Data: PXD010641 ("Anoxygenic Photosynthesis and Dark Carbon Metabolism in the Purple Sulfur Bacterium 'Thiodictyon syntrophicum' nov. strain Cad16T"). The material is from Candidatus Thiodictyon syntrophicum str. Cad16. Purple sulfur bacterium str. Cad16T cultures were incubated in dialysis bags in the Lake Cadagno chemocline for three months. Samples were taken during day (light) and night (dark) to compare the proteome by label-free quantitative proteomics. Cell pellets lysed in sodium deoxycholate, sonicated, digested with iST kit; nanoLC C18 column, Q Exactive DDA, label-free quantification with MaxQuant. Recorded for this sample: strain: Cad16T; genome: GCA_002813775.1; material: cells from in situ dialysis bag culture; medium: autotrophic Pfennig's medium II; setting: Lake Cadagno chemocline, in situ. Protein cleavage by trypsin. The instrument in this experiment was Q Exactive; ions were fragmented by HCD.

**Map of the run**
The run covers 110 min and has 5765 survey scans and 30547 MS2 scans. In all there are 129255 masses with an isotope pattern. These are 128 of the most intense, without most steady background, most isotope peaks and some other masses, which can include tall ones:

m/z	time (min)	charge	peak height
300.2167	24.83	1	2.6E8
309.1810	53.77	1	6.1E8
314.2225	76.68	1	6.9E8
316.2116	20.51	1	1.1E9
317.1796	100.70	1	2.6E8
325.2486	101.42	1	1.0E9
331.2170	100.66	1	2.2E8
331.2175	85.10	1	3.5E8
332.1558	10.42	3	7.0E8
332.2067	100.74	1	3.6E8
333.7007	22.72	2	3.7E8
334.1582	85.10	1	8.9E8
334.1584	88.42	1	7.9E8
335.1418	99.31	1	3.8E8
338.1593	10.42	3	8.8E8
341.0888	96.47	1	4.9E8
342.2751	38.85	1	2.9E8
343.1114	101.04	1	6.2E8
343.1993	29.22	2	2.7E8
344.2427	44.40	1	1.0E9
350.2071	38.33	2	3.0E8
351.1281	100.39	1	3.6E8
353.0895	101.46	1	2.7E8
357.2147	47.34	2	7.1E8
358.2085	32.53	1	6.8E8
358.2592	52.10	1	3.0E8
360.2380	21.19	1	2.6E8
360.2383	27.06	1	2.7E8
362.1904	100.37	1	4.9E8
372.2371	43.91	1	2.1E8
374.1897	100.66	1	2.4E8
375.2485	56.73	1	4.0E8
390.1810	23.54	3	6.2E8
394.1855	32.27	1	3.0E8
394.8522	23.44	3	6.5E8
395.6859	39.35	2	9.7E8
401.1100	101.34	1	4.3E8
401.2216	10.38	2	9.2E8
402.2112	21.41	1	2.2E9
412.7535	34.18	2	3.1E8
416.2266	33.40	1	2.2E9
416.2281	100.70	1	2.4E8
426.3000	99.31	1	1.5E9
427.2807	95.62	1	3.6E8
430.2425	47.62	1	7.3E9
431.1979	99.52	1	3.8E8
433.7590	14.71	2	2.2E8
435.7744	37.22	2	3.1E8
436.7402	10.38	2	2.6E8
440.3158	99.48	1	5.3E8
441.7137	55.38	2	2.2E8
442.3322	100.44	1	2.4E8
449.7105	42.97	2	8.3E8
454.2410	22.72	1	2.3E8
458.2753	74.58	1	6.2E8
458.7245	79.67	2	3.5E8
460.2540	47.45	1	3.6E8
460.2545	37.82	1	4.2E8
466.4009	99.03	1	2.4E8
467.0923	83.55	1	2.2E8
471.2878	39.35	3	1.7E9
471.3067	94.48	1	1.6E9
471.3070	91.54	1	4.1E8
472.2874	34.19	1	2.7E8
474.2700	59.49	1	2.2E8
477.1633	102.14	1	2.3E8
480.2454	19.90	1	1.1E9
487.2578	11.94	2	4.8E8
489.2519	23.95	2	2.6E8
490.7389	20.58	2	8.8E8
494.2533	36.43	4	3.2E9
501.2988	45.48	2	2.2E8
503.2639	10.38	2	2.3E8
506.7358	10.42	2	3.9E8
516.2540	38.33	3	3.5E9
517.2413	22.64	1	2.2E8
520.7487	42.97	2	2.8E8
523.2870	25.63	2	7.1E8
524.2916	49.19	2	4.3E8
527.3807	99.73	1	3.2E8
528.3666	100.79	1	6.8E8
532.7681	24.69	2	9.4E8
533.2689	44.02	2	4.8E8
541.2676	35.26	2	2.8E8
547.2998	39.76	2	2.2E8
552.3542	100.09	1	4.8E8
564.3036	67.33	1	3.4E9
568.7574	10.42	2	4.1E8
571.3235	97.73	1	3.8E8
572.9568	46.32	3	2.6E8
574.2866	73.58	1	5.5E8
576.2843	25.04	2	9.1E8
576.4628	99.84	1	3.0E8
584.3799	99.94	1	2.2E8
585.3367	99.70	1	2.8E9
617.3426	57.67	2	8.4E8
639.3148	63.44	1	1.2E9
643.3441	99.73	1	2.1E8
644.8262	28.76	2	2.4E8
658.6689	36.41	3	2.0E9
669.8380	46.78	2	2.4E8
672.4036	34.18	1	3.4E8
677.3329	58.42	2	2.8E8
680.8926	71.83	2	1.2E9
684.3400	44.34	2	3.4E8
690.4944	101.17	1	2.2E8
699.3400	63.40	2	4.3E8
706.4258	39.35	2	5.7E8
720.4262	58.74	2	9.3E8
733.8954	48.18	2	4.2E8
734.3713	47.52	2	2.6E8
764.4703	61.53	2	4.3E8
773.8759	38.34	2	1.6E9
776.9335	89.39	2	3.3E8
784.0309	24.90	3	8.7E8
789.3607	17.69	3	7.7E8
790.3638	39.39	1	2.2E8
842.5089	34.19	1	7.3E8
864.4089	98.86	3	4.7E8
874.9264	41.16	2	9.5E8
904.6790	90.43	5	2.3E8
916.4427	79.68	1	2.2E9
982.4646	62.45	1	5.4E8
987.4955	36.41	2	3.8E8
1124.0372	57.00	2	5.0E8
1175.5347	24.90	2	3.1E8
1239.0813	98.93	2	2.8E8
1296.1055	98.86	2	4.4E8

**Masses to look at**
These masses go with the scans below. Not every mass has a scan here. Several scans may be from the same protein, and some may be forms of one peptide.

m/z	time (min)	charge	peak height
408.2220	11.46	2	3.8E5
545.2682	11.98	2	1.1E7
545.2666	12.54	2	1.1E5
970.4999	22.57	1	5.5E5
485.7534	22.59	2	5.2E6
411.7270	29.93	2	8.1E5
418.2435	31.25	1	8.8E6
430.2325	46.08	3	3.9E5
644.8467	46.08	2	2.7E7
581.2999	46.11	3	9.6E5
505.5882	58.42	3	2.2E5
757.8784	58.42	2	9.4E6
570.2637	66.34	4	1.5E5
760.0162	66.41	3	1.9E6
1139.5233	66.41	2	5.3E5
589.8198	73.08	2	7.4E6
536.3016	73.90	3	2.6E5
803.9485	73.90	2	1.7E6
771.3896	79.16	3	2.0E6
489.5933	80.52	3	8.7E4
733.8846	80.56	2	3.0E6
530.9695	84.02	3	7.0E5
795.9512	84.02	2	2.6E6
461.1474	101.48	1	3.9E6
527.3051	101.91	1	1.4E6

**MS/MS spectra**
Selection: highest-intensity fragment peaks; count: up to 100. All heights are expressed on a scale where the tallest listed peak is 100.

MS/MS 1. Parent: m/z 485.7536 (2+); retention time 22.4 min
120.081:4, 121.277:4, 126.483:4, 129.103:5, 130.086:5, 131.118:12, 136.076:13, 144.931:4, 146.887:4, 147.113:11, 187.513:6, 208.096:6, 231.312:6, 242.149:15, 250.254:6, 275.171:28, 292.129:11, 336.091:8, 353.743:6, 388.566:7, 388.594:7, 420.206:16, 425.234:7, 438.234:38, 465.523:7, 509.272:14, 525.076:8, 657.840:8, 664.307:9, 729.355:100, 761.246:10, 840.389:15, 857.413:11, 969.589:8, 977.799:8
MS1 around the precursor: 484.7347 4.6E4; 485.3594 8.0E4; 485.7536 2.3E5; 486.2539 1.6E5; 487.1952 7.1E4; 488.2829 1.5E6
Interpreted peaks:
ion	m/z
y1+ +K	147.113
y3+ +GA	275.171
y4+ +Y	438.234
y5+ +A	509.272
y7+ +GY	729.355
y8+ +Q	857.413
b2+ +IQ	242.149
y1-H2O+	129.103
y1-NH3+	130.086
y8-NH3+	840.389
int GYA	292.129
immonium Y	136.076
Putative peptide: IQGYAYGAK
Assignment confidence: very high, 99%
Protein: FMN-binding glutamate synthase family protein (THSYN_04270, A0A2K8U3U2, Candidatus Thiodictyon)

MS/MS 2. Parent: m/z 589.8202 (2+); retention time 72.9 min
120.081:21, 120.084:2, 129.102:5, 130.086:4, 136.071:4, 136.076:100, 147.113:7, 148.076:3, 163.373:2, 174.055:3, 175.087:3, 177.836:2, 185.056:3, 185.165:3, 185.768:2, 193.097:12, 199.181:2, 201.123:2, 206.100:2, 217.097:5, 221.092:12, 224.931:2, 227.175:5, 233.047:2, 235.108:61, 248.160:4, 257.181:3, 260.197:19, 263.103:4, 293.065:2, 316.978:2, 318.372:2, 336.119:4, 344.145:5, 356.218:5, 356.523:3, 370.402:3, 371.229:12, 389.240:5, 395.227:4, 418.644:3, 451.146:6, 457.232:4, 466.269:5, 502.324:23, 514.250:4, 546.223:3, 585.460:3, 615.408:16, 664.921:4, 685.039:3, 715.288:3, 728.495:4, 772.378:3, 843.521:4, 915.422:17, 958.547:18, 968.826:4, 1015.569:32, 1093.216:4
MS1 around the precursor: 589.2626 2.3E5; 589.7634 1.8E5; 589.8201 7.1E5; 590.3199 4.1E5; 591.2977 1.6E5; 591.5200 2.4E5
Interpreted peaks:
ion	m/z
y1+ +K	147.113
y2+ +L	260.197
y3+ +E	389.240
y4+ +I	502.324
y5+ +I	615.408
y6+ +L	728.495
y7+ +D	843.521
y8+ +D	958.547
y9+ +G	1015.569
b2+ +YG	221.092
b3+ +D	336.119
b4+ +D	451.146
y1-H2O+	129.102
y1-NH3+	130.086
y3-H2O+	371.229
b5-H2O+	546.223
a2+	193.097
int LI-CO	199.181
int LI	227.175
int DDL	344.145
int IIE	356.218
int DDLI	457.232
immonium Y	136.076
Putative peptide: YGDDLIIELK
Assignment confidence: very high, 99%
Protein: FMN-binding glutamate synthase family protein (THSYN_04270, A0A2K8U3U2, Candidatus Thiodictyon)

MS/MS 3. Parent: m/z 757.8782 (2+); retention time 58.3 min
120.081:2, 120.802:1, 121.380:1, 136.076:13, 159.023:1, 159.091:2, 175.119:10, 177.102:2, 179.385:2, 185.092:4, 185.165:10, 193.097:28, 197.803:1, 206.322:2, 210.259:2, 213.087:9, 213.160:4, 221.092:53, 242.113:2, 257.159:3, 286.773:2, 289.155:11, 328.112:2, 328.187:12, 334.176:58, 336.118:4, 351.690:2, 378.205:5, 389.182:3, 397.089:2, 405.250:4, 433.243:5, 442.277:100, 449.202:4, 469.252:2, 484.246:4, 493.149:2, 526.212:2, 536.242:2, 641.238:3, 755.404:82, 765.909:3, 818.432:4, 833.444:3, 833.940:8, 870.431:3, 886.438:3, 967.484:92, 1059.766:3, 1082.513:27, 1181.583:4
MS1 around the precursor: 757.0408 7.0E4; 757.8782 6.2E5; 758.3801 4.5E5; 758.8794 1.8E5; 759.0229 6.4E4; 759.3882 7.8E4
Interpreted peaks:
ion	m/z
y1+ +R	175.119
y4+ +PAV	442.277
y7+ +PTD	755.404
y7++	378.205
y8+ +D	870.431
y9+ +P	967.484
y9++	484.246
y10+ +D	1082.513
y11+ +V	1181.583
b2+ +GY	221.092
b3+ +L	334.176
b4+ +V	433.243
y2-NH3+	257.159
a2+	193.097
a4+	405.250
int DP-CO	185.092
int LV-CO	185.165
int DP	213.087
int LV	213.160
int DPD	328.112
int LVD	328.187
int PDPTD	526.212
immonium Y	136.076
Putative peptide: GYLVDPDPTDPAVR
Assignment confidence: very high, 99%
Protein: FMN-binding glutamate synthase family protein (THSYN_04270, A0A2K8U3U2, Candidatus Thiodictyon)

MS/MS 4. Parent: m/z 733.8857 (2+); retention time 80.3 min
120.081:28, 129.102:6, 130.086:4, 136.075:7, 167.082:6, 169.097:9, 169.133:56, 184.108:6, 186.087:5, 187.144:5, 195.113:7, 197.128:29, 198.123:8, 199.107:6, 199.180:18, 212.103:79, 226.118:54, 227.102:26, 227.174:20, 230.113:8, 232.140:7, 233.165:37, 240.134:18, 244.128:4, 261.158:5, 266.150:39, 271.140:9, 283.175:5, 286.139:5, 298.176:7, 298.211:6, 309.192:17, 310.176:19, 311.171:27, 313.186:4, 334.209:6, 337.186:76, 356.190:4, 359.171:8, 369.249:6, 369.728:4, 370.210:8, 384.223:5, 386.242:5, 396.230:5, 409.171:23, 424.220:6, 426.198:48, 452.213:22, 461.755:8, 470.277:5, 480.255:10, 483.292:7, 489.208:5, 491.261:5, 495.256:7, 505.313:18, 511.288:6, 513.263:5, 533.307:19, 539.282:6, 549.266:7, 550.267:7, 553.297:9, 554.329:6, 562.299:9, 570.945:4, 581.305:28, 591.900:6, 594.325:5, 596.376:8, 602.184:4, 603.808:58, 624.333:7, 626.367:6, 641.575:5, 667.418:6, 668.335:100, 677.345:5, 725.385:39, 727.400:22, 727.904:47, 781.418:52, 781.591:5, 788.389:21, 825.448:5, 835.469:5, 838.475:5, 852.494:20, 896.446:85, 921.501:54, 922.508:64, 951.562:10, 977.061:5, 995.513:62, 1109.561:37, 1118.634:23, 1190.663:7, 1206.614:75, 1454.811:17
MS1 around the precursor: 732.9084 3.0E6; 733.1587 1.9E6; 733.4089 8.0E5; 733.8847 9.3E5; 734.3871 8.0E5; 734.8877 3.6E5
Interpreted peaks:
ion	m/z
y2+ +GR	232.140
y4+ +TF	480.255
y5+ +T	581.305
y6+ +S	668.335
y7+ +I	781.418
y8+ +D	896.446
y9+ +V	995.513
y10+ +N	1109.561
y11+ +P	1206.614
y11++	603.808
y12++ +F	677.345
b2+ +IF	261.158
a2+	233.165
int PNV	311.171
int FPN	359.171
int PNVD	426.198
int PNVDI	539.282
immonium F	120.081
Putative peptide: IFPNVDISTTFGR
Assignment confidence: very high, 99%
Protein: FMN-binding glutamate synthase family protein (THSYN_04270, A0A2K8U3U2, Candidatus Thiodictyon)
Likely interfering peptide: ILAAQVAANVAPEPQPPAAPVPVTAGSVYK, 4+, precursor 732.41. Ions: b2+ 227.174, b3+ 298.211, y2+ 310.176, b4+ 369.249, y5+ 553.297, b6+ 596.376, y6+ 624.333, y7+ 725.385, b9+ 852.494, y9+ 921.501, b10+ 951.562

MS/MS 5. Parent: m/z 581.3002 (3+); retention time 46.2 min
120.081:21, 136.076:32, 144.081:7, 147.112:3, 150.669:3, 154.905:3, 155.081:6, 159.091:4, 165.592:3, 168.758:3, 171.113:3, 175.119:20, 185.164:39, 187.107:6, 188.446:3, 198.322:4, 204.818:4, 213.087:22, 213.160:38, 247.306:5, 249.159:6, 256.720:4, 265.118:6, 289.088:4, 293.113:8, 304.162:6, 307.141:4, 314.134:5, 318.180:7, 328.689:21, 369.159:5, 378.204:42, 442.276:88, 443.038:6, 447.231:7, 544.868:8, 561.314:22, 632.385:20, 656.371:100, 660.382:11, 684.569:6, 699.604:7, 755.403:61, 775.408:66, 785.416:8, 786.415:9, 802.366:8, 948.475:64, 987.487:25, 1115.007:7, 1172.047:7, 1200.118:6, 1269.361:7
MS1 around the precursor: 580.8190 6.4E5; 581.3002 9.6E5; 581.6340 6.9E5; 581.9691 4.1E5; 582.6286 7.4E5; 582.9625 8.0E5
Against scan 3, this peptide measures about 227.14 Da heavier. Recurring here: scan 3's y1+, y4+, y7+ and y7++. Moved by the same mass: that scan's b3+ to 561.314 (b5+ here), b4+ to 660.382 (b6+ here).
Interpreted peaks:
ion	m/z
y1+ +R	175.119
y4+ +PAV	442.276
y7+ +PTD	755.403
y7++	378.204
b5+	561.314
b6+ +V	660.382
b7+ +D	775.408
b9+ +PD	987.487
a6+	632.385
int AV	171.113
int LV-CO	185.164
int DP	213.087
int LV	213.160
int DPT	314.134
immonium Y	136.076
Putative peptide: ARGYLVDPDPTDPAVR
Assignment confidence: high, 90%
Protein: FMN-binding glutamate synthase family protein (THSYN_04270, A0A2K8U3U2, Candidatus Thiodictyon)

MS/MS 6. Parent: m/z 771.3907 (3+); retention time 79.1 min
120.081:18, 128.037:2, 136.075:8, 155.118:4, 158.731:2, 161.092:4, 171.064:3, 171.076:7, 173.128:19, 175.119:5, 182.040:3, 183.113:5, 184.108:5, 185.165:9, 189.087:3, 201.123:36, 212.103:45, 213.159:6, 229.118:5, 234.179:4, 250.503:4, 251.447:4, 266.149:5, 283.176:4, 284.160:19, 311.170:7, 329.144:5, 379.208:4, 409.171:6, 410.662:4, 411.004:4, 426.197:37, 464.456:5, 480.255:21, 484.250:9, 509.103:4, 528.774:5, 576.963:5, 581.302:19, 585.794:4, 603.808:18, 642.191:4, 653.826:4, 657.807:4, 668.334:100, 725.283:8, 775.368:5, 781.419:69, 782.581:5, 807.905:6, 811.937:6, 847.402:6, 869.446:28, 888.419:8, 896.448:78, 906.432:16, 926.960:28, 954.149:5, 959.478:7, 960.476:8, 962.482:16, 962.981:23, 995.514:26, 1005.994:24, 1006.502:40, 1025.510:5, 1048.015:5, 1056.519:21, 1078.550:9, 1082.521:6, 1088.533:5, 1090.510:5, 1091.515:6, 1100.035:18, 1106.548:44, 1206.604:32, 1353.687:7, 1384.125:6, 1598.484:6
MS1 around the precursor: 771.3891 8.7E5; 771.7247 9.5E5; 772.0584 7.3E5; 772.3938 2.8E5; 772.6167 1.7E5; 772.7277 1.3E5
Compared with scan 4, this peptide measures about 845.39 Da heavier. The peaks in common include scan 4's y4+, y5+, y6+, y7+, y8+, y9+, y11+ and y11++. Shifted by that mass, divided by the ion's charge: that scan's b2+ to 1106.548 (b10+ here), y12++ to 1100.035 (y20++ here).
Interpreted peaks:
ion	m/z
y1+ +R	175.119
y3+ +FG	379.208
y4+ +T	480.255
y5+ +T	581.302
y6+ +S	668.334
y7+ +I	781.419
y8+ +D	896.448
y9+ +V	995.514
y11+ +PN	1206.604
y11++	603.808
y12+ +F	1353.687
y14++ +RI	811.937
y15++ +D	869.446
y16++ +D	926.960
y17++ +A	962.482
y18++ +S	1005.994
y19++ +T	1056.519
y20++ +S	1100.035
b2+ +LS	201.123
b9+	959.478
b10+ +F	1106.548
y19-NH3++	1048.015
y20-NH3++	1091.515
b2-H2O+	183.113
b3-H2O+	284.160
b10-H2O+	1088.533
a2+	173.128
a10+	1078.550
int ST-CO	161.092
int ST-H2O	171.076
int PN-CO	184.108
int ST	189.087
int PN	212.103
int DI	229.118
int PNV	311.170
int NVD	329.144
int PNVD	426.197
immonium F	120.081
b9+ M+1	960.476
y17++ M+1	962.981
y18++ M+1	1006.502
Putative peptide: LSTSADDRIFPNVDISTTFGR
Assignment confidence: very high, 99%
Protein: FMN-binding glutamate synthase family protein (THSYN_04270, A0A2K8U3U2, Candidatus Thiodictyon)

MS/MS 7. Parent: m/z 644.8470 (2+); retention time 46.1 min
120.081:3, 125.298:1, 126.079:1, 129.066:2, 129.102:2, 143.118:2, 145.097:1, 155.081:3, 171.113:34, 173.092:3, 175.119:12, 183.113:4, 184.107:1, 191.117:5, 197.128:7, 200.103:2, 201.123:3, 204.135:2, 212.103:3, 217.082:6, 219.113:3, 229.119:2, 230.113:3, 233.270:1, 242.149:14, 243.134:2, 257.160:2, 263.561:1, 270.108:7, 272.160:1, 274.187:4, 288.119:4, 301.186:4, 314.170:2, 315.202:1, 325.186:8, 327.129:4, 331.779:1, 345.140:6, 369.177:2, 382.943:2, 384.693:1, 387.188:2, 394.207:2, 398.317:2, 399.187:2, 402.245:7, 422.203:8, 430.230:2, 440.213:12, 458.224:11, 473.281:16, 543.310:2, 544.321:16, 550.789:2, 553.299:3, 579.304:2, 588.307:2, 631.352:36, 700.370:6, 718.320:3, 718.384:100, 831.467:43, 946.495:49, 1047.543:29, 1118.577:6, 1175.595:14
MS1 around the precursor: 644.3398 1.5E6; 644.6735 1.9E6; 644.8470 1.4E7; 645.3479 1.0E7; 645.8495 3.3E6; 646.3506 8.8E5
Interpreted peaks:
ion	m/z
y1+ +R	175.119
y2+ +V	274.187
y3+ +Q	402.245
y4+ +A	473.281
y5+ +A	544.321
y6+ +S	631.352
y7+ +S	718.384
y8+ +L	831.467
y9+ +D	946.495
y10+ +T	1047.543
y11+ +A	1118.577
y12+ +G	1175.595
y12++	588.307
b2+ +LG	171.113
b3+ +A	242.149
b5+ +TD	458.224
y2-NH3+	257.160
y7-H2O+	700.370
y11-H2O++	550.789
y12-H2O++	579.304
b4-H2O+	325.186
b5-H2O+	440.213
b6-H2O+	553.299
a2+	143.118
a5+	430.230
int GA	129.066
int AT-CO	145.097
int AT-H2O	155.081
int AT	173.092
int LS-H2O	183.113
int AQ	200.103
int LS	201.123
int GAT-H2O	212.103
int TD	217.082
int DL	229.119
int GAT	230.113
int ATD-H2O	270.108
int ATD	288.119
int GATD	345.140
Putative peptide: LGATDLSSAAQVR
Assignment confidence: very high, 99%
Protein: FMN-binding glutamate synthase family protein (THSYN_04270, A0A2K8U3U2, Candidatus Thiodictyon)

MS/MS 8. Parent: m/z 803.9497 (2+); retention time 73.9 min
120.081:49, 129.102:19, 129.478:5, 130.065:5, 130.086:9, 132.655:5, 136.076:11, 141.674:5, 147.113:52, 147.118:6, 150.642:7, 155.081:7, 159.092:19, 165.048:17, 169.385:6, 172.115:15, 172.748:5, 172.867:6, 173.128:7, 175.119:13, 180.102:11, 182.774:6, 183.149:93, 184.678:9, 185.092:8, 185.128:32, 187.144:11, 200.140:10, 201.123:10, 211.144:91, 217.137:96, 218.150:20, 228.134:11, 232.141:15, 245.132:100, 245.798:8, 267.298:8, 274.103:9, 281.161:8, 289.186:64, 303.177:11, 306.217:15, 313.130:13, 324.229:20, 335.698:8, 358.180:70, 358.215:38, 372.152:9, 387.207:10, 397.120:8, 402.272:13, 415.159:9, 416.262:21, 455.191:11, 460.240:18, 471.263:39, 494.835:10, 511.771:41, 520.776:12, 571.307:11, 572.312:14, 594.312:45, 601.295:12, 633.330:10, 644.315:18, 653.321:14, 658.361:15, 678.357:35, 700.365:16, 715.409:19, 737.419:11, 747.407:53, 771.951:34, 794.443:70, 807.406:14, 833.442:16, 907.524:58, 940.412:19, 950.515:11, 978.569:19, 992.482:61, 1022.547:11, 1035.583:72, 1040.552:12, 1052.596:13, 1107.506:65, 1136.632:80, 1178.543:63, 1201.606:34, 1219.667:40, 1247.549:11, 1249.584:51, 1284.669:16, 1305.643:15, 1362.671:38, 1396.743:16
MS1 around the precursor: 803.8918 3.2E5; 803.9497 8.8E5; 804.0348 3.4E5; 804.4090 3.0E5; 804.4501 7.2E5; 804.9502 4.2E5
Interpreted peaks:
ion	m/z
y1+ +K	147.113
y2+ +A	218.150
y3+ +A	289.186
y4+ +I	402.272
y7+ +STF	737.419
y8+ +G	794.443
y9+ +L	907.524
y10+ +A	978.569
y11+ +G	1035.583
y12+ +T	1136.632
y14+ +IM[Oxidation]	1396.743
y15++ +P	747.407
b2+ +LP	211.144
b3+ +I	324.229
b4+ +M[Oxidation]	471.263
b5+ +T	572.312
b7+ +GA	700.365
y1-H2O+	129.102
y1-NH3+	130.086
y2-H2O+	200.140
y2-NH3+	201.123
y13-CH4SO+	1219.667
y13-H2O++	633.330
y15-CH4SO++	715.409
b3-H2O+	306.217
b11-H2O+	1040.552
a2+	183.149
parent-CH4SO++	771.951
int PIM[Oxidation]	358.180
immonium F	120.081
Putative peptide: LPIM[Oxidation]TGALGSTFIAAK
Assignment confidence: very high, 99%
Protein: FMN-binding glutamate synthase family protein (THSYN_04270, A0A2K8U3U2, Candidatus Thiodictyon)
Likely interfering peptide: MIIAADGQEFDLAGR, 2+, precursor 803.90. Ions: y1+ 175.119, y2+ 232.141, b2+ 245.132, y3+ 303.177, b3+ 358.215, y4+ 416.262, y6+ 678.357, y9+ 992.482, y10+ 1107.506, y11+ 1178.543, y12+ 1249.584, y13+ 1362.671

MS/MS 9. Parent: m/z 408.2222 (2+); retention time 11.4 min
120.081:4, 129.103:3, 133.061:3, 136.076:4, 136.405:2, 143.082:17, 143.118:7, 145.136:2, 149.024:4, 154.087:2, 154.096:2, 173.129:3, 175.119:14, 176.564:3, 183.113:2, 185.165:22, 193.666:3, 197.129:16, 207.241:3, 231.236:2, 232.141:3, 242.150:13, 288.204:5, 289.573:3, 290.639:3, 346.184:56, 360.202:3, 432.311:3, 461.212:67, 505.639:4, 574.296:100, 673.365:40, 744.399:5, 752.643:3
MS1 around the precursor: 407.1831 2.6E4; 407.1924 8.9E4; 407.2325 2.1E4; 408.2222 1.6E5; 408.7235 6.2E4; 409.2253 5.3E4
Interpreted peaks:
ion	m/z
y1+ +R	175.119
y2+ +G	232.141
y3+ +N	346.184
y4+ +D	461.212
y5+ +I	574.296
y6+ +V	673.365
y7+ +A	744.399
b2+ +AA	143.082
b3+ +V	242.150
Putative peptide: AAVIDNGR
Assignment confidence: very high, 99%
Protein: FMN-binding glutamate synthase family protein (THSYN_04270, A0A2K8U3U2, Candidatus Thiodictyon)

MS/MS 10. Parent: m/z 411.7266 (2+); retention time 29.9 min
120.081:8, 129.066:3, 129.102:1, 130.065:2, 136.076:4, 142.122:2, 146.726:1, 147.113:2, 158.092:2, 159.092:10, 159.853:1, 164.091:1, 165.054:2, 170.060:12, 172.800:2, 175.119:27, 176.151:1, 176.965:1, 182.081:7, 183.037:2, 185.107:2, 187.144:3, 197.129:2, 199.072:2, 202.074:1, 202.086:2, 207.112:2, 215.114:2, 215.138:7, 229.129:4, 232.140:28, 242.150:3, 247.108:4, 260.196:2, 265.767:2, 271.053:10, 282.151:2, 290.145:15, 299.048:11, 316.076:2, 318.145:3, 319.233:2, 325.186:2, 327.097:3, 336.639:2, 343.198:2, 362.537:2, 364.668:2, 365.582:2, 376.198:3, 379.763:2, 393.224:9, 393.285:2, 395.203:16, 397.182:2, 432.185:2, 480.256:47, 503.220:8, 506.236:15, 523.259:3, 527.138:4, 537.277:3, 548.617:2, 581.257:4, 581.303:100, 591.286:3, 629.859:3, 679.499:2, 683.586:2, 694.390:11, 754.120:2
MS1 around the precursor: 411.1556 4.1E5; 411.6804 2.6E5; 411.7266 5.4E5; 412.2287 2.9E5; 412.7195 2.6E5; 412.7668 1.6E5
Interpreted peaks:
ion	m/z
y1+ +R	175.119
y3+ +FA	393.224
y4+ +S	480.256
y5+ +T	581.303
y6+ +I	694.390
b2+ +GA	129.066
b3+ +I	242.150
b4+ +T	343.198
y1-NH3+	158.092
y2-NH3+	229.129
y3-NH3+	376.198
y5-H2O++	282.151
b4-H2O+	325.186
int IT-CO	187.144
int IT-H2O	197.129
int IT	215.138
immonium F	120.081
Putative peptide: GAITSFAR
Assignment confidence: very high, 99%
Protein: FMN-binding glutamate synthase family protein (THSYN_04270, A0A2K8U3U2, Candidatus Thiodictyon)

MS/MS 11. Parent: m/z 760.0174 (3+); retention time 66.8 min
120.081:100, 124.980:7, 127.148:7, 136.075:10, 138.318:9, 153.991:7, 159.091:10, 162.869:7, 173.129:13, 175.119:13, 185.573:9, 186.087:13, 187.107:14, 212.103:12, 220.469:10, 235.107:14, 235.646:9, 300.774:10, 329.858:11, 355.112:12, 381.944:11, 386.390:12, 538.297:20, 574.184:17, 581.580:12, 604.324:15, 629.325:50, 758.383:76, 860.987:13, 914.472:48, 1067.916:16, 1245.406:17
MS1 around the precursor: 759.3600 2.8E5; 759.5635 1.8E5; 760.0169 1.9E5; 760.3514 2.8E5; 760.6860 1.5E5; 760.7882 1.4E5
Interpreted peaks:
ion	m/z
y1+ +R	175.119
y4+ +YSL	538.297
y6+ +GY	758.383
y8+ +GV	914.472
a2+	235.107
int GQ	186.087
immonium F	120.081
immonium Y	136.075
Putative peptide: DFGQTTAGSANGGAEGVGYYSLR
Assignment confidence: low, 60%
Protein: FMN-binding glutamate synthase family protein (THSYN_04270, A0A2K8U3U2, Candidatus Thiodictyon), if the peptide is right

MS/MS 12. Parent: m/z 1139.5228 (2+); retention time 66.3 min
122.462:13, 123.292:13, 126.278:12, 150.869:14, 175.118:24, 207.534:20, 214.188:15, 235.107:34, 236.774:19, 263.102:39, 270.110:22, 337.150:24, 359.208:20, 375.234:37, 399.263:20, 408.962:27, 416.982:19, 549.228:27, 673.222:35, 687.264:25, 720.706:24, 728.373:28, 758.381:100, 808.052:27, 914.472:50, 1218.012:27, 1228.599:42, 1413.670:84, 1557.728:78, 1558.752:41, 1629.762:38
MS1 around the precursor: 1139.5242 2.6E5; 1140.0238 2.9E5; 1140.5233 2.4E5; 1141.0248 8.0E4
Interpreted peaks:
ion	m/z
y1+ +R	175.118
y3+ +SL	375.234
y6+ +GYY	758.381
y8+ +GV	914.472
y12+	1228.599
y14+ +AN	1413.670
y16+ +GS	1557.728
b2+ +DF	263.102
b5+ +GQT	549.228
a2+	235.107
Putative peptide: DFGQTTAGSANGGAEGVGYYSLR
Assignment confidence: high, 90%
Protein: FMN-binding glutamate synthase family protein (THSYN_04270, A0A2K8U3U2, Candidatus Thiodictyon)

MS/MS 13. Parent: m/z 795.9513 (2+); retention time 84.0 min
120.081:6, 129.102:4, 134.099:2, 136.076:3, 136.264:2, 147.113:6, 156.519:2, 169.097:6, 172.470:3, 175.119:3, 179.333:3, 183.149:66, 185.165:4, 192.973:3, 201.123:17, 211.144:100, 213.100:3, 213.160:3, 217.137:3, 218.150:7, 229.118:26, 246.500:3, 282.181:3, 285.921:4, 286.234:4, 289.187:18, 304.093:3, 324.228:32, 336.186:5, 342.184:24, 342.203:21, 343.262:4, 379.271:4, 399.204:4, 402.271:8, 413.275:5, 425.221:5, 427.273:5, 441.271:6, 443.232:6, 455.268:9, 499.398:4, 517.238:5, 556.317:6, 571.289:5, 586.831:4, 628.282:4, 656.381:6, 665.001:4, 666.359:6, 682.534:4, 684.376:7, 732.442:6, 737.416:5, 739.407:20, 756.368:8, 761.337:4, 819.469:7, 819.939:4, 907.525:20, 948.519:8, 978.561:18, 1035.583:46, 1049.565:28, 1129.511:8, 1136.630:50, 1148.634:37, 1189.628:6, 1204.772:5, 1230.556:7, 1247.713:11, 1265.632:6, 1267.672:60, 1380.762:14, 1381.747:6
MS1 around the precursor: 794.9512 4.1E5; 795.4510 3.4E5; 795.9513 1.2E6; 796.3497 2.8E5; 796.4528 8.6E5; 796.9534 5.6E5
Compared with scan 8, this peptide measures about 16.00 Da lighter. The peaks in common include scan 8's y2+, y3+, y4+, y7+, y9+, y10+, y11+ and y12+. Shifted by that mass, divided by the ion's charge: that scan's b4+ to 455.268, b5+ to 556.317, b7+ to 684.376, y14+ to 1380.762, y15++ to 739.407.
Interpreted peaks:
ion	m/z
y1+ +K	147.113
y2+ +A	218.150
y3+ +A	289.187
y4+ +I	402.271
y7+ +STF	737.416
y9+ +LG	907.525
y10+ +A	978.561
y11+ +G	1035.583
y12+ +T	1136.630
y13+ +M	1267.672
y14+ +I	1380.762
y15++ +P	739.407
b2+ +LP	211.144
b3+ +I	324.228
b4+ +M	455.268
b5+ +T	556.317
b7+ +GA	684.376
b12+	1189.628
y1-H2O+	129.102
y2-NH3+	201.123
b7-H2O+	666.359
a2+	183.149
a4+	427.273
a7+	656.381
int PIM	342.184
int PIMT	443.232
int PIMTGA	571.289
immonium F	120.081
Putative peptide: LPIMTGALGSTFIAAK
Assignment confidence: very high, 99%
Protein: FMN-binding glutamate synthase family protein (THSYN_04270, A0A2K8U3U2, Candidatus Thiodictyon)

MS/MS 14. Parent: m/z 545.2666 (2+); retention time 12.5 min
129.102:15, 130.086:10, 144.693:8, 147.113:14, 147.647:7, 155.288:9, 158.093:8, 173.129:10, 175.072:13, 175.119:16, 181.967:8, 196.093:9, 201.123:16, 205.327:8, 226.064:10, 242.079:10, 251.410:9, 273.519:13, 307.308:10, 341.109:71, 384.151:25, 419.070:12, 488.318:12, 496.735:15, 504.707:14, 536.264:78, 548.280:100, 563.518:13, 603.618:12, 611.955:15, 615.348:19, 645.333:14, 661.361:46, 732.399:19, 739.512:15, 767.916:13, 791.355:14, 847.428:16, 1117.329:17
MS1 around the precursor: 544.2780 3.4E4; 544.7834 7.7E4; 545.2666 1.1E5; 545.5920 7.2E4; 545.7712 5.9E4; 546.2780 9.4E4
Interpreted peaks:
ion	m/z
y1+ +R	175.119
y5+	548.280
y6+ +L	661.361
y7+ +A	732.399
y8+ +D	847.428
y1-NH3+	158.093
b3-NH3+	341.109
parent-H2O++	536.264
Putative peptide: QNDALGTTNR
Assignment confidence: very high, 99%
Protein: FMN-binding glutamate synthase family protein (THSYN_04270, A0A2K8U3U2, Candidatus Thiodictyon)

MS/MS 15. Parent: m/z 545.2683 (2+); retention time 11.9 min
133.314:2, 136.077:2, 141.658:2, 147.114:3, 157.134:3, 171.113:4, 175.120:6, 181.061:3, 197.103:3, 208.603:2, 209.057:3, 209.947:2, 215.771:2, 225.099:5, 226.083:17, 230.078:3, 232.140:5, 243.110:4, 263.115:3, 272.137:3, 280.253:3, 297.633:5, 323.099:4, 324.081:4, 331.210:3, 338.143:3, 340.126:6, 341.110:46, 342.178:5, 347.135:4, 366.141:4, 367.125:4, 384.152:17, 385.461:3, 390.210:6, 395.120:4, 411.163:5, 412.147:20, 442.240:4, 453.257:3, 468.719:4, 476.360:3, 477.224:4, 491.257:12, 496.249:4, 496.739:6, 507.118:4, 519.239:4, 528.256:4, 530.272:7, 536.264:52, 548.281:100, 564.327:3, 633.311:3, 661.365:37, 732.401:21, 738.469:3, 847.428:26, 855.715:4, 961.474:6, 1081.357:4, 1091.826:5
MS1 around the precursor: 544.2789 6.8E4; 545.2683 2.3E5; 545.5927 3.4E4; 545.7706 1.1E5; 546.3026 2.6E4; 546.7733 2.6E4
The same precursor as scan 14. Shared peaks include that scan's y1+, y5+, y6+, y7+ and y8+.
Interpreted peaks:
ion	m/z
y1+ +R	175.120
y3+ +TN	390.210
y4+ +T	491.257
y5+ +G	548.281
y6+ +L	661.365
y7+ +A	732.401
y8+ +D	847.428
y9+ +N	961.474
b2+ +QN	243.110
y2-NH3+	272.137
y5-H2O+	530.272
b2-H2O+	225.099
b2-NH3+	226.083
b3-H2O+	340.126
b3-NH3+	341.110
b4-H2O+	411.163
b4-NH3+	412.147
parent-H2O++	536.264
int LG	171.113
int ND	230.078
Putative peptide: QNDALGTTNR
Assignment confidence: very high, 99%
Protein: FMN-binding glutamate synthase family protein (THSYN_04270, A0A2K8U3U2, Candidatus Thiodictyon)

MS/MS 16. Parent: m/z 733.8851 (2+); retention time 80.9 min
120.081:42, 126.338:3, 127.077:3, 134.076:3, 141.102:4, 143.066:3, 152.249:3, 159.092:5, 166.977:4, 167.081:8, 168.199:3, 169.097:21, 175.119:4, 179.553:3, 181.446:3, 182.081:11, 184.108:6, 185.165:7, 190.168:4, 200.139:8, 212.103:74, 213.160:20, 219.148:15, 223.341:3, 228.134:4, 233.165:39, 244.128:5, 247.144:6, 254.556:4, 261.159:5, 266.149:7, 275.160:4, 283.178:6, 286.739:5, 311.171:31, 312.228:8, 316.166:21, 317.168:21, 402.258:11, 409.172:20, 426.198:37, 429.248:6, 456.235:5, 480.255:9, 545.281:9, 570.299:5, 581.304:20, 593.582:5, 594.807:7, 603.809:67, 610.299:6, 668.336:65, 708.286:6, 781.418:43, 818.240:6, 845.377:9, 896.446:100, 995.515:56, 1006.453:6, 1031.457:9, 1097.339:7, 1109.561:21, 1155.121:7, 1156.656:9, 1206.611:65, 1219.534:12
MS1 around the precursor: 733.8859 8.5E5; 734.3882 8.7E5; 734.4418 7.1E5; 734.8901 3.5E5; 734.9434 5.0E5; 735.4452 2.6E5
Same precursor as scan 4. Recurring here: that scan's y5+, y6+, y7+, y8+, y9+, y10+, y11+ and y11++.
Interpreted peaks:
ion	m/z
y1+ +R	175.119
y4+ +TFG	480.255
y5+ +T	581.304
y6+ +S	668.336
y7+ +I	781.418
y8+ +D	896.446
y9+ +V	995.515
y10+ +N	1109.561
y11+ +P	1206.611
y11++	603.809
b2+ +IF	261.159
y11-H2O++	594.807
a2+	233.165
int PN-CO	184.108
int PN	212.103
int PNV	311.171
int PNVD	426.198
immonium F	120.081
Putative peptide: IFPNVDISTTFGR
Assignment confidence: very high, 99%
Protein: FMN-binding glutamate synthase family protein (THSYN_04270, A0A2K8U3U2, Candidatus Thiodictyon)

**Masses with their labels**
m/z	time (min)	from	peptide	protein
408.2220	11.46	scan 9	AAVIDNGR	FMN-binding glutamate synthase family protein (A0A2K8U3U2)
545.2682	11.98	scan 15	QNDALGTTNR	FMN-binding glutamate synthase family protein (A0A2K8U3U2)
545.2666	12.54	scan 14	QNDALGTTNR	FMN-binding glutamate synthase family protein (A0A2K8U3U2)
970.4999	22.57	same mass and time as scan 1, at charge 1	IQGYAYGAK	FMN-binding glutamate synthase family protein (A0A2K8U3U2)
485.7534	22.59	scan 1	IQGYAYGAK	FMN-binding glutamate synthase family protein (A0A2K8U3U2)
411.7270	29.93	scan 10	GAITSFAR	FMN-binding glutamate synthase family protein (A0A2K8U3U2)
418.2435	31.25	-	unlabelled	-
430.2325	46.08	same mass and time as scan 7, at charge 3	LGATDLSSAAQVR	FMN-binding glutamate synthase family protein (A0A2K8U3U2)
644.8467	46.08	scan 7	LGATDLSSAAQVR	FMN-binding glutamate synthase family protein (A0A2K8U3U2)
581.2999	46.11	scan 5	ARGYLVDPDPTDPAVR	FMN-binding glutamate synthase family protein (A0A2K8U3U2)
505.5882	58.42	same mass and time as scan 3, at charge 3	GYLVDPDPTDPAVR	FMN-binding glutamate synthase family protein (A0A2K8U3U2)
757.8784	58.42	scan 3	GYLVDPDPTDPAVR	FMN-binding glutamate synthase family protein (A0A2K8U3U2)
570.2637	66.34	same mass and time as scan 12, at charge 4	DFGQTTAGSANGGAEGVGYYSLR	FMN-binding glutamate synthase family protein (A0A2K8U3U2)
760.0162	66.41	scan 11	DFGQTTAGSANGGAEGVGYYSLR (uncertain)	FMN-binding glutamate synthase family protein (A0A2K8U3U2), if the peptide is right
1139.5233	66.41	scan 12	DFGQTTAGSANGGAEGVGYYSLR	FMN-binding glutamate synthase family protein (A0A2K8U3U2)
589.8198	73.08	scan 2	YGDDLIIELK	FMN-binding glutamate synthase family protein (A0A2K8U3U2)
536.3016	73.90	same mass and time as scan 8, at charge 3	LPIM[Oxidation]TGALGSTFIAAK	FMN-binding glutamate synthase family protein (A0A2K8U3U2)
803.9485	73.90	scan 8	LPIM[Oxidation]TGALGSTFIAAK	FMN-binding glutamate synthase family protein (A0A2K8U3U2)
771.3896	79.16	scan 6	LSTSADDRIFPNVDISTTFGR	FMN-binding glutamate synthase family protein (A0A2K8U3U2)
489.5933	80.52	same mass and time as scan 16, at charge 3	IFPNVDISTTFGR	FMN-binding glutamate synthase family protein (A0A2K8U3U2)
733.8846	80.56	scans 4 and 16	IFPNVDISTTFGR	FMN-binding glutamate synthase family protein (A0A2K8U3U2)
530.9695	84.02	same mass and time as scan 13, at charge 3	LPIMTGALGSTFIAAK	FMN-binding glutamate synthase family protein (A0A2K8U3U2)
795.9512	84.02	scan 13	LPIMTGALGSTFIAAK	FMN-binding glutamate synthase family protein (A0A2K8U3U2)
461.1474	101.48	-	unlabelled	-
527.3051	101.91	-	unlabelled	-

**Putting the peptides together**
- Scans 1, 2, 3, 4, 5, 6, 7, 8, 9, 10, 12, 13, 14, 15 and 16: 12 peptides of FMN-binding glutamate synthase family protein (THSYN_04270, A0A2K8U3U2, Candidatus Thiodictyon). These scans cover residues 7-16, 53-84, 90-110, 118-133, 161-168, 213-222, 247-262, 268-275 and 279-291 of its 546 residues. Scan 11 may belong here too.